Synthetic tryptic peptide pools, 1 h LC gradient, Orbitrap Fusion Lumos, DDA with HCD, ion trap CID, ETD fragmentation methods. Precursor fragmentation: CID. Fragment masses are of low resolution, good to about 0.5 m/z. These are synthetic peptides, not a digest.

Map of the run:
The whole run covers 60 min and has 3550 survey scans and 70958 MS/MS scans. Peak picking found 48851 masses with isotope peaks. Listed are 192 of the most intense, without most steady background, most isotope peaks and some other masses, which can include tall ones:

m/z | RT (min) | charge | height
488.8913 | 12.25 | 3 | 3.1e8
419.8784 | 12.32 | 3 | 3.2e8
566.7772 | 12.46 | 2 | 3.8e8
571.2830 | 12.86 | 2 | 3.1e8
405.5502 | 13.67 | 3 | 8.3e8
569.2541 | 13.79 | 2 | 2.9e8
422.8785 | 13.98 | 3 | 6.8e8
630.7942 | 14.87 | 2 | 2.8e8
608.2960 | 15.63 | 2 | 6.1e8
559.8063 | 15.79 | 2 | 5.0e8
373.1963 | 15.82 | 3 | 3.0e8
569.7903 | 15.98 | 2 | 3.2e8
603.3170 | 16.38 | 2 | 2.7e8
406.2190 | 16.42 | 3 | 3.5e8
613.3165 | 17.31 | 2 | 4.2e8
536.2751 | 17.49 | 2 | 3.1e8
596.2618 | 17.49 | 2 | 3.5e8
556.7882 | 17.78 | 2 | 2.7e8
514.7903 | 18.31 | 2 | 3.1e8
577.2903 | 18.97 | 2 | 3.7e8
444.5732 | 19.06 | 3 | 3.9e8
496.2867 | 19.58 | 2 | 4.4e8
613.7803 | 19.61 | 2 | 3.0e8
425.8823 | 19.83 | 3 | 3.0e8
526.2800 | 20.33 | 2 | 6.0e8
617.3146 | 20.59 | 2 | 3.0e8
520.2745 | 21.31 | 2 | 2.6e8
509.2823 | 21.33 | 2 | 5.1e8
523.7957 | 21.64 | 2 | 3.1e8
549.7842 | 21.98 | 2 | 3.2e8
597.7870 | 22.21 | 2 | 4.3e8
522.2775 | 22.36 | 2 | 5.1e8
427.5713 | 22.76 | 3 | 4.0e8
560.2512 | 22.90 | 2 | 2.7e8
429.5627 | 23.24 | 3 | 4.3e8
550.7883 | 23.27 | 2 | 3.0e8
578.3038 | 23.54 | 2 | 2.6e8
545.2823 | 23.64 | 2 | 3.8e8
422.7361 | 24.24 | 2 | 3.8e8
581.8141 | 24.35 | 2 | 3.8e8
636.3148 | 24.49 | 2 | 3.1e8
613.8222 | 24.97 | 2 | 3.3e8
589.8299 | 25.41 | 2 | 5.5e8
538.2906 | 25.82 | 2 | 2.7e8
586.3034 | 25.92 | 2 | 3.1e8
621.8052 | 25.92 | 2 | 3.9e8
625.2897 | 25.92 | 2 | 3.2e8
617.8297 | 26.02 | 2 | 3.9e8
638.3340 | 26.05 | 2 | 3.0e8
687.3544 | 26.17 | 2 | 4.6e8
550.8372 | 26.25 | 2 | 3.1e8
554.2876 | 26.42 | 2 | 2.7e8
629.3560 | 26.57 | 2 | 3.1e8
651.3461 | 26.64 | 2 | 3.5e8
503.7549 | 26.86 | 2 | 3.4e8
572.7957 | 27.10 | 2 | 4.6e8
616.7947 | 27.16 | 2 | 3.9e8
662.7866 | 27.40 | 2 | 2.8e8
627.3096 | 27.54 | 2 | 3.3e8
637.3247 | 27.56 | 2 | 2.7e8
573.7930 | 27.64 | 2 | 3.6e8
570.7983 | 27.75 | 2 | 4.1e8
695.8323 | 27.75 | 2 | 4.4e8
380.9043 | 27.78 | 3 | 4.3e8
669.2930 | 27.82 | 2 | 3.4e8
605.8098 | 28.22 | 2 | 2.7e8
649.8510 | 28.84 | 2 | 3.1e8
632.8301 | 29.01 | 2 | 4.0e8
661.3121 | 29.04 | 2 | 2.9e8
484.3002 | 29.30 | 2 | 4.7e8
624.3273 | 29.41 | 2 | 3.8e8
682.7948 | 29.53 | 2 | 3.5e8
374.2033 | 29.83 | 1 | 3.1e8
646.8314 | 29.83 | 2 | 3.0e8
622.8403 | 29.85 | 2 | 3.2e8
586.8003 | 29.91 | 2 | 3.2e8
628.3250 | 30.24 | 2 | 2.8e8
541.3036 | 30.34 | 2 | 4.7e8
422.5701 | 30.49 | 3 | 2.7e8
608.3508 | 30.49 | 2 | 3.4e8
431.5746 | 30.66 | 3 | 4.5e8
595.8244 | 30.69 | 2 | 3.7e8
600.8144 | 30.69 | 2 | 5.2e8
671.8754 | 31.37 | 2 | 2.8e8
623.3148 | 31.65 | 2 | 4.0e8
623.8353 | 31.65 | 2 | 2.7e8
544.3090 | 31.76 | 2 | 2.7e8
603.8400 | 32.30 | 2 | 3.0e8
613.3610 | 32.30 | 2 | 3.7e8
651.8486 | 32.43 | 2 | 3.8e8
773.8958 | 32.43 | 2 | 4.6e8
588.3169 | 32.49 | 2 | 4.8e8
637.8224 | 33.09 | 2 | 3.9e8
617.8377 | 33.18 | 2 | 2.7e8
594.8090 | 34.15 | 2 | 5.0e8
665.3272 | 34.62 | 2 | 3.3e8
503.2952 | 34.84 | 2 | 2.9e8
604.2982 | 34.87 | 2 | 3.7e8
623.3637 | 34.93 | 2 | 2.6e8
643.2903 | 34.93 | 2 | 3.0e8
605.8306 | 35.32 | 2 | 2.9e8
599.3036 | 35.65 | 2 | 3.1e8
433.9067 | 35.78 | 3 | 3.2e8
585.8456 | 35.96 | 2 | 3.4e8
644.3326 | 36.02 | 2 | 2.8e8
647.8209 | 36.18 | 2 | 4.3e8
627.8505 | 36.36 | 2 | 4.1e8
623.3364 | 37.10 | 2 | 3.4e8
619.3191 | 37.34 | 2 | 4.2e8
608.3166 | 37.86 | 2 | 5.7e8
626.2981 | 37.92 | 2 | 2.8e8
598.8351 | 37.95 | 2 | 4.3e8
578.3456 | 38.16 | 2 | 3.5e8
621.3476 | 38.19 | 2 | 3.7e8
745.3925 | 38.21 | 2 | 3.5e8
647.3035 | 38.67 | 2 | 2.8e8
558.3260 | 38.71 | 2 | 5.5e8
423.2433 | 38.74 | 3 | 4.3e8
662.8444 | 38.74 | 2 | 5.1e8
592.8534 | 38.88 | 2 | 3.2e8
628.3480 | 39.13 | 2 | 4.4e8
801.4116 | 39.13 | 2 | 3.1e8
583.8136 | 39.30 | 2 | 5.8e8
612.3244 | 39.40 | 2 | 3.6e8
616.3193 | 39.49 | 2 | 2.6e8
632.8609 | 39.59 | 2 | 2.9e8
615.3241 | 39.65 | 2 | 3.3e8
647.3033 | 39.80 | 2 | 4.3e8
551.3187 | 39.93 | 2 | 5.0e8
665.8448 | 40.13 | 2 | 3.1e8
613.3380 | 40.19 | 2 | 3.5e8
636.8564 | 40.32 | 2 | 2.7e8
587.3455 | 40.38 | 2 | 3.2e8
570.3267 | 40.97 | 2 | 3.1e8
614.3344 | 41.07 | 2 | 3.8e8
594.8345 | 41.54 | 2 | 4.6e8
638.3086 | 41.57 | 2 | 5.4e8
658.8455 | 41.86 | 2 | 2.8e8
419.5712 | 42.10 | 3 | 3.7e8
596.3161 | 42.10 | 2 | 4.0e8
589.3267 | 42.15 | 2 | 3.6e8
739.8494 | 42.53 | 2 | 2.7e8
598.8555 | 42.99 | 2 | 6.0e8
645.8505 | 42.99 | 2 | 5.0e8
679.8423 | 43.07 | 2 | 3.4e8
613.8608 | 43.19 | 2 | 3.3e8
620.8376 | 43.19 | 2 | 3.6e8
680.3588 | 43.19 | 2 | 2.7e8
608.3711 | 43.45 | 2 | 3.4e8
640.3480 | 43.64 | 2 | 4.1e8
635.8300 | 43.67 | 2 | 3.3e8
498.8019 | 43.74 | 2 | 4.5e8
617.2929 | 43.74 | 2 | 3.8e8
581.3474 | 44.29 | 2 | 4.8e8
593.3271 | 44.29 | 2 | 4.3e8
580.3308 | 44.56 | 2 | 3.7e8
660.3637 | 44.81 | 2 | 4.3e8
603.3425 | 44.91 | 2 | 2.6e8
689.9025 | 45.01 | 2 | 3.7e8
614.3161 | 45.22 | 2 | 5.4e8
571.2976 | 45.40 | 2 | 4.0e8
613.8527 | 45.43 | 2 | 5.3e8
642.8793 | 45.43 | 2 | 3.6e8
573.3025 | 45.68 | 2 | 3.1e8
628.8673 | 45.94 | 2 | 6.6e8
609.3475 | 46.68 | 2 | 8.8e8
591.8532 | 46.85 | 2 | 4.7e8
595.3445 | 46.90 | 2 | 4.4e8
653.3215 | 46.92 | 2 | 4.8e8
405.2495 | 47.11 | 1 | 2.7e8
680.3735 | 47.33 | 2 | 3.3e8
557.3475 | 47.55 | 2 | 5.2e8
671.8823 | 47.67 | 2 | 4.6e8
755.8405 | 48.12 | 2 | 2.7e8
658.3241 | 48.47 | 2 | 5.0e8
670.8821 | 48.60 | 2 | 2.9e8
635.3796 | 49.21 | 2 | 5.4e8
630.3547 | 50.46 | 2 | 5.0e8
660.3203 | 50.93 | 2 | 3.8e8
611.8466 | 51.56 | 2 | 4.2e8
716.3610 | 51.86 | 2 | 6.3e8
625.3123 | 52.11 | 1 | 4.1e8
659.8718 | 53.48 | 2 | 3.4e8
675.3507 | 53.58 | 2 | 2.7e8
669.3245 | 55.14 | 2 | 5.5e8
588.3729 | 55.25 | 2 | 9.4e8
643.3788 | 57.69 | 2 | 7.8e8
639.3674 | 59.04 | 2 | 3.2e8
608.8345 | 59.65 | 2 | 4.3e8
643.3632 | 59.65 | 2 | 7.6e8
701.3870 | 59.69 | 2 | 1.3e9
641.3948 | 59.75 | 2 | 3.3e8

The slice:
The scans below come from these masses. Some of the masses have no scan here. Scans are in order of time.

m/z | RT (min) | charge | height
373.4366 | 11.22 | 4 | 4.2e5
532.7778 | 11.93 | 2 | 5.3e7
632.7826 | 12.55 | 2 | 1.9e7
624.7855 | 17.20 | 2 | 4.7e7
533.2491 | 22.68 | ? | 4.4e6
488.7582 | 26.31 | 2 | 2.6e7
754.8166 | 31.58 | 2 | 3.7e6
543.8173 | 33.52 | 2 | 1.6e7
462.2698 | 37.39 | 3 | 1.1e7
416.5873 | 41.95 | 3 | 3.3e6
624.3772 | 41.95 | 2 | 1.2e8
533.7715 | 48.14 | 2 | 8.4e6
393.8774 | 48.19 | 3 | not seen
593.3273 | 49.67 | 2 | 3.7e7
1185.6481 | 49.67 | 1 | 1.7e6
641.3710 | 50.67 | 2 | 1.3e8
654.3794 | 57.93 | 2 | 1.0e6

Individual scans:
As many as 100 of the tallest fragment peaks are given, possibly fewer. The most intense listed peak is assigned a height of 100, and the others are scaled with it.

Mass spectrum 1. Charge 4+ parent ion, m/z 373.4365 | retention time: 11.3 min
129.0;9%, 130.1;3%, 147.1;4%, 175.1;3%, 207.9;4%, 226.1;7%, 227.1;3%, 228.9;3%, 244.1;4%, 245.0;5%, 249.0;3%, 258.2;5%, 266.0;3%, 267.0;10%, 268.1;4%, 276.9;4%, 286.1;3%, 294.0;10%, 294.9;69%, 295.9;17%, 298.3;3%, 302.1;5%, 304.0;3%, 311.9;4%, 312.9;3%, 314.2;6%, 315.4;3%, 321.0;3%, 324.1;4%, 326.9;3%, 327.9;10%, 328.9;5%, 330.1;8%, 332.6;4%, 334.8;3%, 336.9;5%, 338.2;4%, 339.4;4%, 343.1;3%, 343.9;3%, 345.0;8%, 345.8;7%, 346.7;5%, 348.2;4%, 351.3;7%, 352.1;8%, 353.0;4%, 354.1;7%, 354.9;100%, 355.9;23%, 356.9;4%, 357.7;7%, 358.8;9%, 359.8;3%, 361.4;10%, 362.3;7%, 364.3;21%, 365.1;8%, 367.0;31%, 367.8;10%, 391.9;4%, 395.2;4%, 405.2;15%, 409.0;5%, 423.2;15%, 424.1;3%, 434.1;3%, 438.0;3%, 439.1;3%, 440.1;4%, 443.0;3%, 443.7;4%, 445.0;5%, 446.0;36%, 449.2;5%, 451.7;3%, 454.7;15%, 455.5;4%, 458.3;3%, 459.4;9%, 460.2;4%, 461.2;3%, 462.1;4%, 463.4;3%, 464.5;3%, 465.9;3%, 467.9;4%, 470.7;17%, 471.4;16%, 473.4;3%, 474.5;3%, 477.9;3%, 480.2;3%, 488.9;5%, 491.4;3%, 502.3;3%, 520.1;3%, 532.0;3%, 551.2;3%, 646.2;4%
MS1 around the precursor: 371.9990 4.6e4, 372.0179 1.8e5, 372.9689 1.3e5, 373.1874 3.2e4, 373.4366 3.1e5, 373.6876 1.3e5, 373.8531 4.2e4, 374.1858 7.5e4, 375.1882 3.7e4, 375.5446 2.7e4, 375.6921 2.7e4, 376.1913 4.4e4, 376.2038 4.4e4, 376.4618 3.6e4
Call: EDGSYEEALVHLK via the M+1 peak
ID confidence: 25%
Also possible: EQWLRDMAQQGK via the M+1 peak, probability 15%
Interpreted peaks for the first candidate:
  147.1 y1
  405.2 y7++
  302.1 b3
  129.0 y1-H2O

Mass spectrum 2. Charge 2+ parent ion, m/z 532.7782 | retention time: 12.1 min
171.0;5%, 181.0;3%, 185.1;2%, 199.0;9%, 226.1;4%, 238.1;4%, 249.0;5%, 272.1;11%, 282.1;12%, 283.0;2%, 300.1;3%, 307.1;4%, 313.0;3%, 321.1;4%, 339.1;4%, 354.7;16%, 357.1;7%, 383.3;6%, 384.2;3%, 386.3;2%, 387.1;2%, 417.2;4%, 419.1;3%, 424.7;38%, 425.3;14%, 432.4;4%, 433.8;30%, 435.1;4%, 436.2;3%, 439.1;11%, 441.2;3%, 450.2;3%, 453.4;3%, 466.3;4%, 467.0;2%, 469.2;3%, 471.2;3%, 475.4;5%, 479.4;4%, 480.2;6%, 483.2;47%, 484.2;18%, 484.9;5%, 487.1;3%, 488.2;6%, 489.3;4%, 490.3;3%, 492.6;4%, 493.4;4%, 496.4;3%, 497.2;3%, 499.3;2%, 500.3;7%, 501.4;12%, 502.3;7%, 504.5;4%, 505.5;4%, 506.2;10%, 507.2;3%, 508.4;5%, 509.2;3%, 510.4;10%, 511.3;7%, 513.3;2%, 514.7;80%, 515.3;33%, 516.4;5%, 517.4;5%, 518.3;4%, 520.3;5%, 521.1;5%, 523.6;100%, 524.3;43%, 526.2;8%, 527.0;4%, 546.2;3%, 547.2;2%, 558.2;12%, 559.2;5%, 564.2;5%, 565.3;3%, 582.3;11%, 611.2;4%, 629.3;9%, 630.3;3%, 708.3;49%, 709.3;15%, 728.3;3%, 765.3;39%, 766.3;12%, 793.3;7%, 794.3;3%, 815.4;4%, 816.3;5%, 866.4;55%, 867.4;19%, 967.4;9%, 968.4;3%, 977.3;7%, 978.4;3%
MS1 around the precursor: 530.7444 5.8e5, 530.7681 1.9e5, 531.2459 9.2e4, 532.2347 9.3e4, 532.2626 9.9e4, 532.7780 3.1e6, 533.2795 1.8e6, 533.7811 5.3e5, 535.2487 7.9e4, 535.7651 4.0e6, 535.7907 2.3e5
Call: PTTGPQPNPR
ID confidence: 99%
Interpreted peaks:
  386.3 y3
  483.2 y4
  611.2 y5
  708.3 y6
  354.7 y6++
  765.3 y7
  866.4 y8
  433.8 y8++
  967.4 y9
  199.0 b2
  300.1 b3
  357.1 b4
  582.3 b6
  793.3 b8
  424.7 y8-H2O++
  181.0 b2-H2O
  282.1 b3-H2O
  339.1 b4-H2O
  564.2 b6-H2O
  171.0 a2
  272.1 y2 or a3
  523.6 parent-H2O++
  709.3 y6 13C
  766.3 y7 13C
  794.3 b8 13C
  867.4 y8 13C
  968.4 y9 13C

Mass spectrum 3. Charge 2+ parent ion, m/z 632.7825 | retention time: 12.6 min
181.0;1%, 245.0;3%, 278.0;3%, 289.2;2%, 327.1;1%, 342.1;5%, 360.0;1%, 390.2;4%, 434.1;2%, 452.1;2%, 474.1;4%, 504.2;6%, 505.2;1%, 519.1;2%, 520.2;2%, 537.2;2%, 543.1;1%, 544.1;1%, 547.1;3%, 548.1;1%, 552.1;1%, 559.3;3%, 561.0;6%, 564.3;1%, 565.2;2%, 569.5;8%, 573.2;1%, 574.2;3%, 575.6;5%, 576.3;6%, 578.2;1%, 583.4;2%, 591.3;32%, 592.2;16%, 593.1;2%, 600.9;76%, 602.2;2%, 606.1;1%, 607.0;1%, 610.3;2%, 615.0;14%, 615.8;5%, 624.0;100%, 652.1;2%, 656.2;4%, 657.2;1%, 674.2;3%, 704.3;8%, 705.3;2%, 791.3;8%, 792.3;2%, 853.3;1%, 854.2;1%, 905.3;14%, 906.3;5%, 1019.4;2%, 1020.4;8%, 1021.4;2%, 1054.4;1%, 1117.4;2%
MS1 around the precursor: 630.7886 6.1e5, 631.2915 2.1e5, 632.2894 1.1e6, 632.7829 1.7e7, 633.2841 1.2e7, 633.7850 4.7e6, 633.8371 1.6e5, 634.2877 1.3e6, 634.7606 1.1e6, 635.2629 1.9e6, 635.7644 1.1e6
Call: M[Oxidation]PDNSISNTNR
ID confidence: 99%
Interpreted peaks:
  390.2 y3
  504.2 y4
  591.3 y5
  704.3 y6
  791.3 y7
  905.3 y8
  1020.4 y9
  559.3 y10++
  245.0 b2
  474.1 b4
  561.0 b5
  674.2 b6
  574.2 y5-NH3
  342.1 b3-H2O
  656.2 b6-H2O
  624.0 parent-H2O++
  505.2 y4 13C
  592.2 y5 13C
  705.3 y6 13C
  792.3 y7 13C
  906.3 y8 13C
  1021.4 y9 13C

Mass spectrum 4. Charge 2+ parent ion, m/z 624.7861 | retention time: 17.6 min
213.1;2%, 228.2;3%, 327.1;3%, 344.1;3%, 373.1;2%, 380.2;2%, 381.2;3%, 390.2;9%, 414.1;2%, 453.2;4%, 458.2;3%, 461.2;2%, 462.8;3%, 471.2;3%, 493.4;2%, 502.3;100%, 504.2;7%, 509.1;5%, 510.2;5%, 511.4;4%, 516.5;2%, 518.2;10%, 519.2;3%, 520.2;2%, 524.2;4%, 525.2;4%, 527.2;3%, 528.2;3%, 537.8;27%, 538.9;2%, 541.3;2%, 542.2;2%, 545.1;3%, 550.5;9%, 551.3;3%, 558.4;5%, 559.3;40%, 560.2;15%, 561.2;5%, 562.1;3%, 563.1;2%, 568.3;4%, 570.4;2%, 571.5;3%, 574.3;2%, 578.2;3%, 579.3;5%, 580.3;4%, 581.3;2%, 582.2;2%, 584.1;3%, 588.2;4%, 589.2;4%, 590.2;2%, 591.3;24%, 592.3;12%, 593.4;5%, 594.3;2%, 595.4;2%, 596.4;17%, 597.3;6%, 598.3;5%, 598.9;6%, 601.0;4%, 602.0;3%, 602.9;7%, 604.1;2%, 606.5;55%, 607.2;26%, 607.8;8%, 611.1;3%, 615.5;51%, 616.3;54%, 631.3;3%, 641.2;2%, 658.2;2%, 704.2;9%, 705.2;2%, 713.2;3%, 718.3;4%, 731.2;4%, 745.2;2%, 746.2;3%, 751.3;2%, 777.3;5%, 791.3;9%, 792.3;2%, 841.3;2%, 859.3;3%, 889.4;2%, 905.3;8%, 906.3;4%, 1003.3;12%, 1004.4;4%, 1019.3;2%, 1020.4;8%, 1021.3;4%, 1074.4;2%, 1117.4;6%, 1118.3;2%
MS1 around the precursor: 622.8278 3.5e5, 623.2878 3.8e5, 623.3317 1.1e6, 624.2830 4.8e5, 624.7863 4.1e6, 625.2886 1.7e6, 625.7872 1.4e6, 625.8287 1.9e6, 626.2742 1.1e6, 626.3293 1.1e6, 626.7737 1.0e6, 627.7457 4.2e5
Relative to scan 3, this peptide measures about 15.99 Da lighter. The peaks in common include scan 3's y3, y4, y5, y6, y7, y8, y9 and y10++. Moved by the same mass: that scan's b5 to 545.1, b6 to 658.2.
Call: MPDNSISNTNR
ID confidence: 99%
Interpreted peaks:
  390.2 y3
  504.2 y4
  591.3 y5
  704.2 y6
  791.3 y7
  905.3 y8
  1020.4 y9
  1117.4 y10
  559.3 y10++
  344.1 b3
  545.1 b5
  658.2 b6
  745.2 b7
  859.3 b8
  1074.4 b10
  373.1 y3-NH3
  1003.3 y9-NH3
  550.5 y10-H2O++
  527.2 b5-H2O
  641.2 b6-NH3
  841.3 b8-H2O
  615.5 parent-H2O++
  592.3 y5 13C
  705.2 y6 13C
  792.3 y7 13C
  906.3 y8 13C
  1004.4 y9-NH3 13C
  1021.3 y9 13C
  1118.3 y10 13C

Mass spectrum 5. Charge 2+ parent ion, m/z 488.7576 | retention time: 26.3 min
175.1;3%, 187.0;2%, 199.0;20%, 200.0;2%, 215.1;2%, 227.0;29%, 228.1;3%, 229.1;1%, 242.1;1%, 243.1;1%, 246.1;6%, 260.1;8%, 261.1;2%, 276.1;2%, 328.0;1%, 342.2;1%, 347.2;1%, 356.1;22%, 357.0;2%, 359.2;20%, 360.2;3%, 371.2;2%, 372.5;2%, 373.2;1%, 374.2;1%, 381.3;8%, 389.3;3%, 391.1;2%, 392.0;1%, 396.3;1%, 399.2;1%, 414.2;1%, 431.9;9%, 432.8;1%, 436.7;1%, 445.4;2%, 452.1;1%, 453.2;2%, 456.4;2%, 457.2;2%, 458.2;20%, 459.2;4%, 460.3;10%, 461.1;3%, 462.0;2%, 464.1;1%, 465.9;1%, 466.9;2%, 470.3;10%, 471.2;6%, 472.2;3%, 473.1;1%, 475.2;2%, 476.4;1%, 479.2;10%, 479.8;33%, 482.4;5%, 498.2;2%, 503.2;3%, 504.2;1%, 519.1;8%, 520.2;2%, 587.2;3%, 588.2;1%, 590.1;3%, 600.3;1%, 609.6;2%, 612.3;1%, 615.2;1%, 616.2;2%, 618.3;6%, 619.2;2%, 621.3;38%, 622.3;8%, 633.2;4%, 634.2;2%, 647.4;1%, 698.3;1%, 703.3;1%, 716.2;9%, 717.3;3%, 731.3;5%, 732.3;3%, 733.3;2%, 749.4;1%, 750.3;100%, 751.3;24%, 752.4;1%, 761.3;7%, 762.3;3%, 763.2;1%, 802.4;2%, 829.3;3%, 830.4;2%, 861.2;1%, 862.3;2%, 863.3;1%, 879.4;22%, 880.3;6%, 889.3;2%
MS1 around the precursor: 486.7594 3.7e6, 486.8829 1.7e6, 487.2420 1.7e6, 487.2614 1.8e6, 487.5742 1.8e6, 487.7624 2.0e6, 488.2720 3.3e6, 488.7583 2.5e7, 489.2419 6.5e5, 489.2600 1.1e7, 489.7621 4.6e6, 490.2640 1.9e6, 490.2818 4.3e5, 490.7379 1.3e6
Call: PEEYVLAR
ID confidence: 99%
Interpreted peaks:
  175.1 y1
  246.1 y2
  359.2 y3
  458.2 y4
  621.3 y5
  750.3 y6
  879.4 y7
  227.0 b2
  356.1 b3
  519.1 b4
  618.3 b5
  731.3 b6
  802.4 b7
  199.0 a2
  479.8 parent-H2O++
  357.0 b3 13C
  360.2 y3 13C
  459.2 y4 13C
  520.2 b4 13C
  619.2 b5 13C
  622.3 y5 13C
  751.3 y6 13C
  880.3 y7 13C

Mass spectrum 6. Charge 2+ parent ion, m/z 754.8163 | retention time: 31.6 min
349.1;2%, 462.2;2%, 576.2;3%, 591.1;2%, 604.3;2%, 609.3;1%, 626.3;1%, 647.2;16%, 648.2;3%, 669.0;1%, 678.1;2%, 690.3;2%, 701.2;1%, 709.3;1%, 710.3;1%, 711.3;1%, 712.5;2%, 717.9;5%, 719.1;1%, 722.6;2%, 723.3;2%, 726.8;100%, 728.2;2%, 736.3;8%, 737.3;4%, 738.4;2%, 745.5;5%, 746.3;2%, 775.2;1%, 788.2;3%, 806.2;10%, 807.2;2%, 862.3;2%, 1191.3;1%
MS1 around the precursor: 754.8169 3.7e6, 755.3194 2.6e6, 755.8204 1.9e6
Call: unidentified

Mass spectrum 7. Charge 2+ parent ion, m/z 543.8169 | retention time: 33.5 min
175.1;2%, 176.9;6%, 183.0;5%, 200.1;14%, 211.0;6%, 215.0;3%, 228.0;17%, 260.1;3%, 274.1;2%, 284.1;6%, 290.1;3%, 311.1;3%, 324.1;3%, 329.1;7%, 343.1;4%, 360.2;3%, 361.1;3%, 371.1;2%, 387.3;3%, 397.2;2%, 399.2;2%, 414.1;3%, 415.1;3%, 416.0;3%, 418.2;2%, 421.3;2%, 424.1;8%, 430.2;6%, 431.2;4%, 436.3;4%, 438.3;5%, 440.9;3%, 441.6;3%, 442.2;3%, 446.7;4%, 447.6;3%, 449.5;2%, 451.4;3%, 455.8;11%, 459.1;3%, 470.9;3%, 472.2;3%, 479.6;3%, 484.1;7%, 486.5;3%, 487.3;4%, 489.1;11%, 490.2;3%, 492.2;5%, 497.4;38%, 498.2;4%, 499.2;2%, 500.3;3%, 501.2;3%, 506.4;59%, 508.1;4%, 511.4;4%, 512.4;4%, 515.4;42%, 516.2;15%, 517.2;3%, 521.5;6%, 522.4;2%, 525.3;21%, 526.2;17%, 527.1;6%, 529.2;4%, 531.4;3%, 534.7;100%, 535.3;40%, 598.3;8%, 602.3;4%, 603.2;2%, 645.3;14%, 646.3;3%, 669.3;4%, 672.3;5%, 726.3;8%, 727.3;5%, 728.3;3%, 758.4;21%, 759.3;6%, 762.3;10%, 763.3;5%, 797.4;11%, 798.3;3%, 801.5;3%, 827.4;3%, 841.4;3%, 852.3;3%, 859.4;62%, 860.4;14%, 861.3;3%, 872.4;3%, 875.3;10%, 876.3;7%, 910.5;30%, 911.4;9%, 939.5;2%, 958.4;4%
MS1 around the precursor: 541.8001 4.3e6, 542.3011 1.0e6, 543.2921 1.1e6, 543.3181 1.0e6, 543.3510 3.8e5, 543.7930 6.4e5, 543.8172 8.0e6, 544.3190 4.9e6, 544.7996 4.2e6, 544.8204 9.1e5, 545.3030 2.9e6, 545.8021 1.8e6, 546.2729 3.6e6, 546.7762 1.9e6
Call: NLTIRAGALTG
ID confidence: 99%
Interpreted peaks:
  176.9 y2
  290.1 y3
  361.1 y4
  418.2 y5
  489.1 y6
  645.3 y7
  758.4 y8
  859.4 y9
  228.0 b2
  329.1 b3
  442.2 b4
  598.3 b5
  669.3 b6
  726.3 b7
  797.4 b8
  910.5 b9
  455.8 b9++
  506.4 b10++
  343.1 y4-H2O
  841.4 y9-H2O
  211.0 b2-NH3
  311.1 b3-H2O
  424.1 b4-H2O
  200.1 a2
  534.7 parent-H2O++
  490.2 y6 13C
  646.3 y7 13C
  727.3 b7 13C
  759.3 y8 13C
  798.3 b8 13C
  860.4 y9 13C
  911.4 b9 13C

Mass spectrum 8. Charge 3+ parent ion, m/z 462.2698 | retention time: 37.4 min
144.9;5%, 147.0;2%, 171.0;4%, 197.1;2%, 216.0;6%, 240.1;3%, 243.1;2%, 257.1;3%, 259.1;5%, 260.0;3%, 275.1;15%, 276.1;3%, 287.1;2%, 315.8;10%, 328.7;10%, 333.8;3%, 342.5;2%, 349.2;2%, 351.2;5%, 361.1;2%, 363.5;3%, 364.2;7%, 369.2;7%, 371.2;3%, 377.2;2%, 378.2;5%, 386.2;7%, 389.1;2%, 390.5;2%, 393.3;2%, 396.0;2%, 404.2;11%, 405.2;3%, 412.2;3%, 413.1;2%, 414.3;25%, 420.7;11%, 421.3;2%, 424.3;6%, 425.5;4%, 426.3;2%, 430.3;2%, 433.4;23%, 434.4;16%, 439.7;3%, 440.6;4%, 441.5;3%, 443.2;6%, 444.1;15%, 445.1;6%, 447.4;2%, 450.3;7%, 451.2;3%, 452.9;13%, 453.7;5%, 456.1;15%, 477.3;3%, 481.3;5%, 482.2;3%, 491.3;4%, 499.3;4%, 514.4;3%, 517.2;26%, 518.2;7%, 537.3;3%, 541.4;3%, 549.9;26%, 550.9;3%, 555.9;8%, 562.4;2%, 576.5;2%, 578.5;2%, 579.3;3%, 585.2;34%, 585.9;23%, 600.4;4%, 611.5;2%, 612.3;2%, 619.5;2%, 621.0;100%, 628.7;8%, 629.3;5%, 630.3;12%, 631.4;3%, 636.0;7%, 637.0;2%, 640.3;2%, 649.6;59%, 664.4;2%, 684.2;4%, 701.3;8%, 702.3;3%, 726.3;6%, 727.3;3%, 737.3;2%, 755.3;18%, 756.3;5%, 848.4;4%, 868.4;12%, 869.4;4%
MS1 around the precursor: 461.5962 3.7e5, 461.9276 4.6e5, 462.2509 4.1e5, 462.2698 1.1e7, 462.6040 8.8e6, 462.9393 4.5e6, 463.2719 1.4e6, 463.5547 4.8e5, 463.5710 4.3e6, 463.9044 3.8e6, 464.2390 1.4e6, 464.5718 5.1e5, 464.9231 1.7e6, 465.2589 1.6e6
Call: SGAAHLFALLEKK
ID confidence: 99%
Interpreted peaks:
  147.0 y1
  275.1 y2
  404.2 y3
  517.2 y4
  630.3 y5
  315.8 y5++
  701.3 y6
  848.4 y7
  549.9 y9++
  585.2 y10++
  621.0 y11++
  414.3 y11+++
  649.6 y12++
  433.4 y12+++
  144.9 b2
  216.0 b3
  287.1 b4
  684.2 b7
  755.3 b8
  868.4 b9
  555.9 b11++
  386.2 y3-H2O
  456.1 parent-H2O+++
  405.2 y3 13C
  518.2 y4 13C
  631.4 y5 13C
  702.3 y6 13C
  756.3 b8 13C
  869.4 b9 13C

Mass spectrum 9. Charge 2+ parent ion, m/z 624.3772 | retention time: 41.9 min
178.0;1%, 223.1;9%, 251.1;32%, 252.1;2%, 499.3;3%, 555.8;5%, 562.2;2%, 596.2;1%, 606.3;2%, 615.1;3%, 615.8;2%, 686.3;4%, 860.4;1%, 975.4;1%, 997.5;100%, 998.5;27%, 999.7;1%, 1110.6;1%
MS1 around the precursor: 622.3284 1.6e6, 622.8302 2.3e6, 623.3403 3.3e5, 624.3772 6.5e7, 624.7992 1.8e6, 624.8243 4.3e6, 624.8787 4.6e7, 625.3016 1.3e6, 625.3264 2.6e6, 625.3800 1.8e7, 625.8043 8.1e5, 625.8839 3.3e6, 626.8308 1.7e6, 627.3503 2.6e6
Call: HLPTLPTLLSR
ID confidence: 90%
Interpreted peaks:
  686.3 y6
  997.5 y9
  499.3 y9++
  555.8 y10++
  251.1 b2
  562.2 b5
  223.1 a2
  615.1 parent-H2O++
  998.5 y9 13C

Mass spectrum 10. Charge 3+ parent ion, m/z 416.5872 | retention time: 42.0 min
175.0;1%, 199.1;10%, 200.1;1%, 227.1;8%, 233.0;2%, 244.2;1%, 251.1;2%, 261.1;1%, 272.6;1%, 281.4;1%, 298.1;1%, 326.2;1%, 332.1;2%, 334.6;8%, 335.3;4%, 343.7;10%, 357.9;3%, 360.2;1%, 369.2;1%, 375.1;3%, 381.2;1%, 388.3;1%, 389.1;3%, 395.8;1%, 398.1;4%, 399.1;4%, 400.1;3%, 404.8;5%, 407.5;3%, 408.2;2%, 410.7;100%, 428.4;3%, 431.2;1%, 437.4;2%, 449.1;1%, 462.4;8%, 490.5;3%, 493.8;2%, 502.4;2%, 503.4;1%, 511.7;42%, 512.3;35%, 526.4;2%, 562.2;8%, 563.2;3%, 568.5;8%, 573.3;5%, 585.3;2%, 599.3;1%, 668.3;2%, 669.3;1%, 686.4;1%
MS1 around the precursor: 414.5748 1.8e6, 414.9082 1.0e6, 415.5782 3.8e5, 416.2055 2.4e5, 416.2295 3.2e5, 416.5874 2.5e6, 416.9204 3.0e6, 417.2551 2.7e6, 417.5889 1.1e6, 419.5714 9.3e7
Call: HLPTLPTLLSR
ID confidence: 98%
Interpreted peaks:
  375.1 y3
  343.7 y6++
  562.2 b5
  493.8 b9++
  410.7 parent-H2O+++
  563.2 b5 13C

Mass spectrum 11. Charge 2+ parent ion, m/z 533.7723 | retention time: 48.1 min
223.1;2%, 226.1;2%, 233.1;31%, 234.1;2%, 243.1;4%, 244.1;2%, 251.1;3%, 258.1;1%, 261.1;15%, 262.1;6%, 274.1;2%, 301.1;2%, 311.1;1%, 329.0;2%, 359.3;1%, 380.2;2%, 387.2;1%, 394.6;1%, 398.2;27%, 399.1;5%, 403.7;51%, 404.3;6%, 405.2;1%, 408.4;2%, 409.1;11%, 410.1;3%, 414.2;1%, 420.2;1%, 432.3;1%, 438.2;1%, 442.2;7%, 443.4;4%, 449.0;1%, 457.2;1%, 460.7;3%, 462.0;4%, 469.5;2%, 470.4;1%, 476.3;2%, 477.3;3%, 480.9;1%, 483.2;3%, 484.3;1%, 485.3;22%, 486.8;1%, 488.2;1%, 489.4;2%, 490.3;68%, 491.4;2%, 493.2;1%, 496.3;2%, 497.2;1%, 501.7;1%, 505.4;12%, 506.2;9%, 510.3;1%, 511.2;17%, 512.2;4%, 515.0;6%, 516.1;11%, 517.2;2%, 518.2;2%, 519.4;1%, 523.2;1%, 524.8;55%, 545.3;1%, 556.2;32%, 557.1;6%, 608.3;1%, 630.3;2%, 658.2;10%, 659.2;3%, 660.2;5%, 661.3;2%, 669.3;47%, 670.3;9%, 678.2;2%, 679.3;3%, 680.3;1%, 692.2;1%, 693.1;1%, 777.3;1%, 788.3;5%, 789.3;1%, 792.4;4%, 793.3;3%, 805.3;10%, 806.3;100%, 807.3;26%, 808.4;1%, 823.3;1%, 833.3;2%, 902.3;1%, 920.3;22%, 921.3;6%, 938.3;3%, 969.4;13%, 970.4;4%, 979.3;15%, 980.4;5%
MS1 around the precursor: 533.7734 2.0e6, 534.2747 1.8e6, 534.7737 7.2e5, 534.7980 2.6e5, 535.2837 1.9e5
Call: PYHIFFDK
ID confidence: 99%
Interpreted peaks:
  262.1 y2
  409.1 y3
  556.2 y4
  669.3 y5
  806.3 y6
  403.7 y6++
  969.4 y7
  485.3 y7++
  261.1 b2
  398.2 b3
  511.2 b4
  658.2 b5
  805.3 b6
  920.3 b7
  243.1 b2-H2O
  380.2 b3-H2O
  233.1 a2
  483.2 a4
  524.8 parent-H2O++
  399.1 b3 13C
  410.1 y3 13C
  512.2 b4 13C
  557.1 y4 13C
  659.2 b5 13C
  670.3 y5 13C
  807.3 y6 13C
  921.3 b7 13C
  970.4 y7 13C

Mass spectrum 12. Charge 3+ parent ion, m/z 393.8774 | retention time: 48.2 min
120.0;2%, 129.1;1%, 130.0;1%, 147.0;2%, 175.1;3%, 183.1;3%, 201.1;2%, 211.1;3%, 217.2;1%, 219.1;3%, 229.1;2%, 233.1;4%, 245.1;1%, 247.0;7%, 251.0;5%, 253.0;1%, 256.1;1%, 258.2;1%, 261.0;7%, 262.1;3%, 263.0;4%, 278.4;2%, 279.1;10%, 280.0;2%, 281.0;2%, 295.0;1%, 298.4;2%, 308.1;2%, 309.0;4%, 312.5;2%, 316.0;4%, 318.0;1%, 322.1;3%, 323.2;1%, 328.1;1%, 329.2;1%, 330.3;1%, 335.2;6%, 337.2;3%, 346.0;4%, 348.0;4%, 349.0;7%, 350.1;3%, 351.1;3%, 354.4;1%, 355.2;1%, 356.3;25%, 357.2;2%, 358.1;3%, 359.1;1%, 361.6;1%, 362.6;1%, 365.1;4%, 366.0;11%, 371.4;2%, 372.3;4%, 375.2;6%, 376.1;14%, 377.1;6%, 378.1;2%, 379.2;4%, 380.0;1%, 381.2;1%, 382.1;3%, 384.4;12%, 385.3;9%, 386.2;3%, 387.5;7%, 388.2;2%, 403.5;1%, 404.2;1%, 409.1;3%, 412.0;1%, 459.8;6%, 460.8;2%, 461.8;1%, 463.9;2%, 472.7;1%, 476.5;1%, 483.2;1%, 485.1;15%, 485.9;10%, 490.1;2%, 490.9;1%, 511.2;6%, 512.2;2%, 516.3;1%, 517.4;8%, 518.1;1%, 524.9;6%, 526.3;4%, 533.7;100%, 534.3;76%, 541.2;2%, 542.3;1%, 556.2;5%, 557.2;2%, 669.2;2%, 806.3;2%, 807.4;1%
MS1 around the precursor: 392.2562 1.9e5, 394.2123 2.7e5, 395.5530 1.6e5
Relative to scan 11, this peptide measures about 113.08 Da heavier. Shared peaks include scan 11's y3, y4, y6 and y7++. Moved by the same mass: that scan's b3 to 511.2 (b4 here).
Call: LPYHIFFDK
ID confidence: 99%
Interpreted peaks:
  409.1 y3
  556.2 y4
  279.1 y4++
  335.2 y5++
  806.3 y6
  485.1 y7++
  533.7 y8++
  211.1 b2
  511.2 b4
  183.1 a2
  356.3 b3-H2O or y8+++
  512.2 b4 13C
  557.2 y4 13C
  807.4 y6 13C

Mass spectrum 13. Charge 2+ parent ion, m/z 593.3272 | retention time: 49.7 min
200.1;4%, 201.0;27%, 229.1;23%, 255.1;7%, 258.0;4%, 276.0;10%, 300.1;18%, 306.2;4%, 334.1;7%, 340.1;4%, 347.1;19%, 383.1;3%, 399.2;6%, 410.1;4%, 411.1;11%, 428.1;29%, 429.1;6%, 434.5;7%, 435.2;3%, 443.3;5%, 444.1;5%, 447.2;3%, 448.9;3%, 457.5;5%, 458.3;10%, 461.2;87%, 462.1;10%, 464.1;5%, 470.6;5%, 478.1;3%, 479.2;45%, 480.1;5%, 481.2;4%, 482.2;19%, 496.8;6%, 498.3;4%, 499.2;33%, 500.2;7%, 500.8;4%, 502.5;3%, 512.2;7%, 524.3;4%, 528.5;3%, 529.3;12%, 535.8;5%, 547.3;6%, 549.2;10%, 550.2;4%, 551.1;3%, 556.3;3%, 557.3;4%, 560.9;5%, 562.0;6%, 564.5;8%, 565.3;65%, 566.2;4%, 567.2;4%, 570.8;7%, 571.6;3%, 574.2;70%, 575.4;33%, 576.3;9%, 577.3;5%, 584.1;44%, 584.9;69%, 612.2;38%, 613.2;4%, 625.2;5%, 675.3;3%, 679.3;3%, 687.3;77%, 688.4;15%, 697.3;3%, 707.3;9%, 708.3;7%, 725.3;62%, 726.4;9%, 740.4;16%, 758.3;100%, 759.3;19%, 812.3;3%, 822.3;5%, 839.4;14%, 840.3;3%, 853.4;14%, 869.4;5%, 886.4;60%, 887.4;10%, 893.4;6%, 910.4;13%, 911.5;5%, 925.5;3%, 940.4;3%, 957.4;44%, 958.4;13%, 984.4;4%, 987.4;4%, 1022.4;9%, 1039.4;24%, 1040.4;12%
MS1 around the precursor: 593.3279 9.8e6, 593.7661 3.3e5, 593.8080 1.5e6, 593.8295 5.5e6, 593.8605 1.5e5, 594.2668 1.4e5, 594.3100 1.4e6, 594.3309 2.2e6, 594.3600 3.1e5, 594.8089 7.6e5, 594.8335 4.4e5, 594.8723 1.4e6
Call: DLAQALLNAEK
ID confidence: 99%
Interpreted peaks:
  276.0 y2
  347.1 y3
  461.2 y4
  574.2 y5
  687.3 y6
  758.3 y7
  886.4 y8
  957.4 y9
  479.2 y9++
  229.1 b2
  300.1 b3
  428.1 b4
  499.2 b5
  612.2 b6
  725.3 b7
  839.4 b8
  910.4 b9
  1039.4 b10
  740.4 y7-H2O
  869.4 y8-NH3
  940.4 y9-NH3
  410.1 b4-H2O
  411.1 b4-NH3
  482.2 b5-NH3
  707.3 b7-H2O
  822.3 b8-NH3
  893.4 b9-NH3
  1022.4 b10-NH3
  201.0 a2
  584.1 parent-H2O++
  429.1 b4 13C
  462.1 y4 13C
  500.2 b5 13C
  613.2 b6 13C
  688.4 y6 13C
  726.4 b7 13C
  759.3 y7 13C
  840.3 b8 13C
  887.4 y8 13C
  911.5 b9 13C
  958.4 y9 13C
  1040.4 b10 13C

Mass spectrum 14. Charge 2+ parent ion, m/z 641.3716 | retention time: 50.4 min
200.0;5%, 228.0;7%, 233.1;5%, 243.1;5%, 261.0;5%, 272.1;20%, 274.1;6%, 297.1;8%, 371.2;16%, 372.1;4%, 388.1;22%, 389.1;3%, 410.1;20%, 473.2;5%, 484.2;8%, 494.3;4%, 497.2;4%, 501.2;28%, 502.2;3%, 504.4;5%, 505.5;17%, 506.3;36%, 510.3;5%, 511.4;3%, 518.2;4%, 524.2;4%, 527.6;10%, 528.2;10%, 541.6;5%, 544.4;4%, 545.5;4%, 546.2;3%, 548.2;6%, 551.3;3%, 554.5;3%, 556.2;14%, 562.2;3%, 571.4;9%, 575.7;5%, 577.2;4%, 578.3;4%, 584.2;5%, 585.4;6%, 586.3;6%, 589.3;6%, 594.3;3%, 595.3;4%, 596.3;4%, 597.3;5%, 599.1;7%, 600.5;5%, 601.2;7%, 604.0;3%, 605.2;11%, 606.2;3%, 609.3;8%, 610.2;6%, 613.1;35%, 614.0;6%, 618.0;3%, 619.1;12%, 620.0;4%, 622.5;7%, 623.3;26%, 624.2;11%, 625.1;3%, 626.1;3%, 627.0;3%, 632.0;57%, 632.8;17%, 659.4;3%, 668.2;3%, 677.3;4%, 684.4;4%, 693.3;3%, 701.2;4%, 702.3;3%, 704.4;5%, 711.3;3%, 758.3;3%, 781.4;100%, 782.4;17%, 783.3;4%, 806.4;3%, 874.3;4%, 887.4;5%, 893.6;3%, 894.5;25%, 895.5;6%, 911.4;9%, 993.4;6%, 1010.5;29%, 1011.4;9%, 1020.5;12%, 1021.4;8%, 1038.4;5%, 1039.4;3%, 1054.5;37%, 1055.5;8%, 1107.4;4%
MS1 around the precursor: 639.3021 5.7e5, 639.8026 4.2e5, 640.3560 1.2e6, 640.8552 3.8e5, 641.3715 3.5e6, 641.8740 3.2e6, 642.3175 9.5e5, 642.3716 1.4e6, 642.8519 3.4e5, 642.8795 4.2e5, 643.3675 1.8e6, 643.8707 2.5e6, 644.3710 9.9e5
Call: NLC[Carbamidomethyl]LPISLVPR
ID confidence: 99%
Interpreted peaks:
  272.1 y2
  371.2 y3
  571.4 y5
  684.4 y6
  781.4 y7
  894.5 y8
  1054.5 y9
  228.0 b2
  388.1 b3
  501.2 b4
  711.3 b6
  911.4 b8
  1010.5 b9
  693.3 b6-H2O
  200.0 a2
  473.2 a4
  632.0 parent-H2O++
  372.1 y3 13C
  389.1 b3 13C
  502.2 b4 13C
  782.4 y7 13C
  895.5 y8 13C
  1011.4 b9 13C
  1055.5 y9 13C

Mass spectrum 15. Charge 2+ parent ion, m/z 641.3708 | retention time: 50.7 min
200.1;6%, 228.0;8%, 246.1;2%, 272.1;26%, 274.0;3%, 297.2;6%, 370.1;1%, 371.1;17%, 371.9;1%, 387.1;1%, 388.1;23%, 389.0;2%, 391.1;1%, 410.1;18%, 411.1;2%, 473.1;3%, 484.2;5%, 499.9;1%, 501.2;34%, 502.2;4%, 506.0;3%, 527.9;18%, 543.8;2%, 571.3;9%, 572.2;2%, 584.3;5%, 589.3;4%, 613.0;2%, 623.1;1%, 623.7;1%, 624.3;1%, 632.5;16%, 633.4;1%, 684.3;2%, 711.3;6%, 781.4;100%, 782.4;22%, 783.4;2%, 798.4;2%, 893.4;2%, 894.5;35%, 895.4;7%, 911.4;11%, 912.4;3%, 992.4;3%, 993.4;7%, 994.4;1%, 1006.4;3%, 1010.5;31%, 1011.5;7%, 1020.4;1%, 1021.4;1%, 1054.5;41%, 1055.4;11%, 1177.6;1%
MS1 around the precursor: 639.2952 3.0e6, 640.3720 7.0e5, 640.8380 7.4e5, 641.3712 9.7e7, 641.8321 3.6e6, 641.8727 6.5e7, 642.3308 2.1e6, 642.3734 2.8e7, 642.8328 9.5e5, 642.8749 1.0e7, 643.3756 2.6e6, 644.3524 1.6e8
The same precursor as scan 14 and at about the same time. Recurring here: that scan's b8, b9, y2, y3, y5, y7, y8 and y9.
Call: NLC[Carbamidomethyl]LPISLVPR
ID confidence: 99%
Interpreted peaks:
  272.1 y2
  371.1 y3
  571.3 y5
  781.4 y7
  894.5 y8
  1054.5 y9
  527.9 y9++
  584.3 y10++
  228.0 b2
  388.1 b3
  501.2 b4
  711.3 b6
  798.4 b7
  911.4 b8
  1010.5 b9
  370.1 b3-H2O
  893.4 b8-H2O
  992.4 b9-H2O
  993.4 b9-NH3
  200.1 a2
  473.1 a4
  632.5 parent-H2O++
  389.0 b3 13C
  502.2 b4 13C
  572.2 y5 13C
  782.4 y7 13C
  895.4 y8 13C
  912.4 b8 13C
  994.4 b9-NH3 13C
  1011.5 b9 13C
  1055.4 y9 13C

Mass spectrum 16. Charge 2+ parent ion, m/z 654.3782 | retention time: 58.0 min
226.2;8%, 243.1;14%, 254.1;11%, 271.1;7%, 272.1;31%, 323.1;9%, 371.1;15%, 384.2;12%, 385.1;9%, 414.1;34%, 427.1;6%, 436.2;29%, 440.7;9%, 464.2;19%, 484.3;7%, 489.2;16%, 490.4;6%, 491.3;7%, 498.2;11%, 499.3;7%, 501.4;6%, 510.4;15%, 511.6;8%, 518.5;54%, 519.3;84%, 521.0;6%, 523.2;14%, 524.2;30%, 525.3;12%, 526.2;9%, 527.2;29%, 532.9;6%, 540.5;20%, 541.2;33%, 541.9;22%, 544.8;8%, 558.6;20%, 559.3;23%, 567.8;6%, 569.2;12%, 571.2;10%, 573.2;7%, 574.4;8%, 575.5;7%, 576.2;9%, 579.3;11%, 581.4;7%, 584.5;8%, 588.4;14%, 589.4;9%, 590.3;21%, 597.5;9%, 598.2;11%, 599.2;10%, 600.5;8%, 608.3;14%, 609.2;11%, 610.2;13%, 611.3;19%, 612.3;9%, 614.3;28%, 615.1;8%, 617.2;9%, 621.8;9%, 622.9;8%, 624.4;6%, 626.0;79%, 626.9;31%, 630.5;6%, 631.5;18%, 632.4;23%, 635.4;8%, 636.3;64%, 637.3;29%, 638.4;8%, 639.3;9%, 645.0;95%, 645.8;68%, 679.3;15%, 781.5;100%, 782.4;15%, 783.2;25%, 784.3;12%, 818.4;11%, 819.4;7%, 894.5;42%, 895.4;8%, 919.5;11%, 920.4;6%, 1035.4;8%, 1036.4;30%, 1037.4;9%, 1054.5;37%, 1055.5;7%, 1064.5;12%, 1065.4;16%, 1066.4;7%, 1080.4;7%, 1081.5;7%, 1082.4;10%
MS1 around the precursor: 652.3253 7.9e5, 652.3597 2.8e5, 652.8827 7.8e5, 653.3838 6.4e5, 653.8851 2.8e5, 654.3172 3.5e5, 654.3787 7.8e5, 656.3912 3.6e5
Relative to scan 14, the neutral mass is about 26.01 Da heavier. The peaks in common include that scan's y2, y3, y5, y7, y8 and y9. Moved by the same mass: scan 14's b2 to 254.1, b3 to 414.1, b4 to 527.2, b9 to 1036.4.
Call: [Delta:H(2)C(2)]-NLC[Carbamidomethyl]LPISLVPR
ID confidence: 70%
Interpreted peaks:
  272.1 y2
  371.1 y3
  484.3 y4
  571.2 y5
  781.5 y7
  894.5 y8
  1054.5 y9
  584.5 y10++
  254.1 b2
  414.1 b3
  527.2 b4
  624.4 b5
  1036.4 b9
  919.5 b8-H2O
  226.2 a2
  645.0 parent-H2O++
  782.4 y7 13C
  895.4 y8 13C
  1037.4 b9 13C
  1055.5 y9 13C

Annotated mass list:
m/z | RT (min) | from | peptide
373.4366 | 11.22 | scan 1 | EDGSYEEALVHLK via the M+1 peak (only a guess)
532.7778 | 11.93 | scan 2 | PTTGPQPNPR
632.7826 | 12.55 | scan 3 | M[Oxidation]PDNSISNTNR
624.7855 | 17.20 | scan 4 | MPDNSISNTNR
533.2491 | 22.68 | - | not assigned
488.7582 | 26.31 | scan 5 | PEEYVLAR
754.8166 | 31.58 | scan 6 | not assigned
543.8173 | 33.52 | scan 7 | NLTIRAGALTG
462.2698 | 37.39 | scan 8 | SGAAHLFALLEKK
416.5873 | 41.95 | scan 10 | HLPTLPTLLSR
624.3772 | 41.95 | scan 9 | HLPTLPTLLSR
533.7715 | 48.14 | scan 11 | PYHIFFDK
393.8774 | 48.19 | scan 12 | LPYHIFFDK
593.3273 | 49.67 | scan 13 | DLAQALLNAEK
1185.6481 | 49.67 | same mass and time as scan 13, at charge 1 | DLAQALLNAEK
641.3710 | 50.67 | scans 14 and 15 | NLC[Carbamidomethyl]LPISLVPR
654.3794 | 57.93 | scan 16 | [Delta:H(2)C(2)]-NLC[Carbamidomethyl]LPISLVPR (uncertain)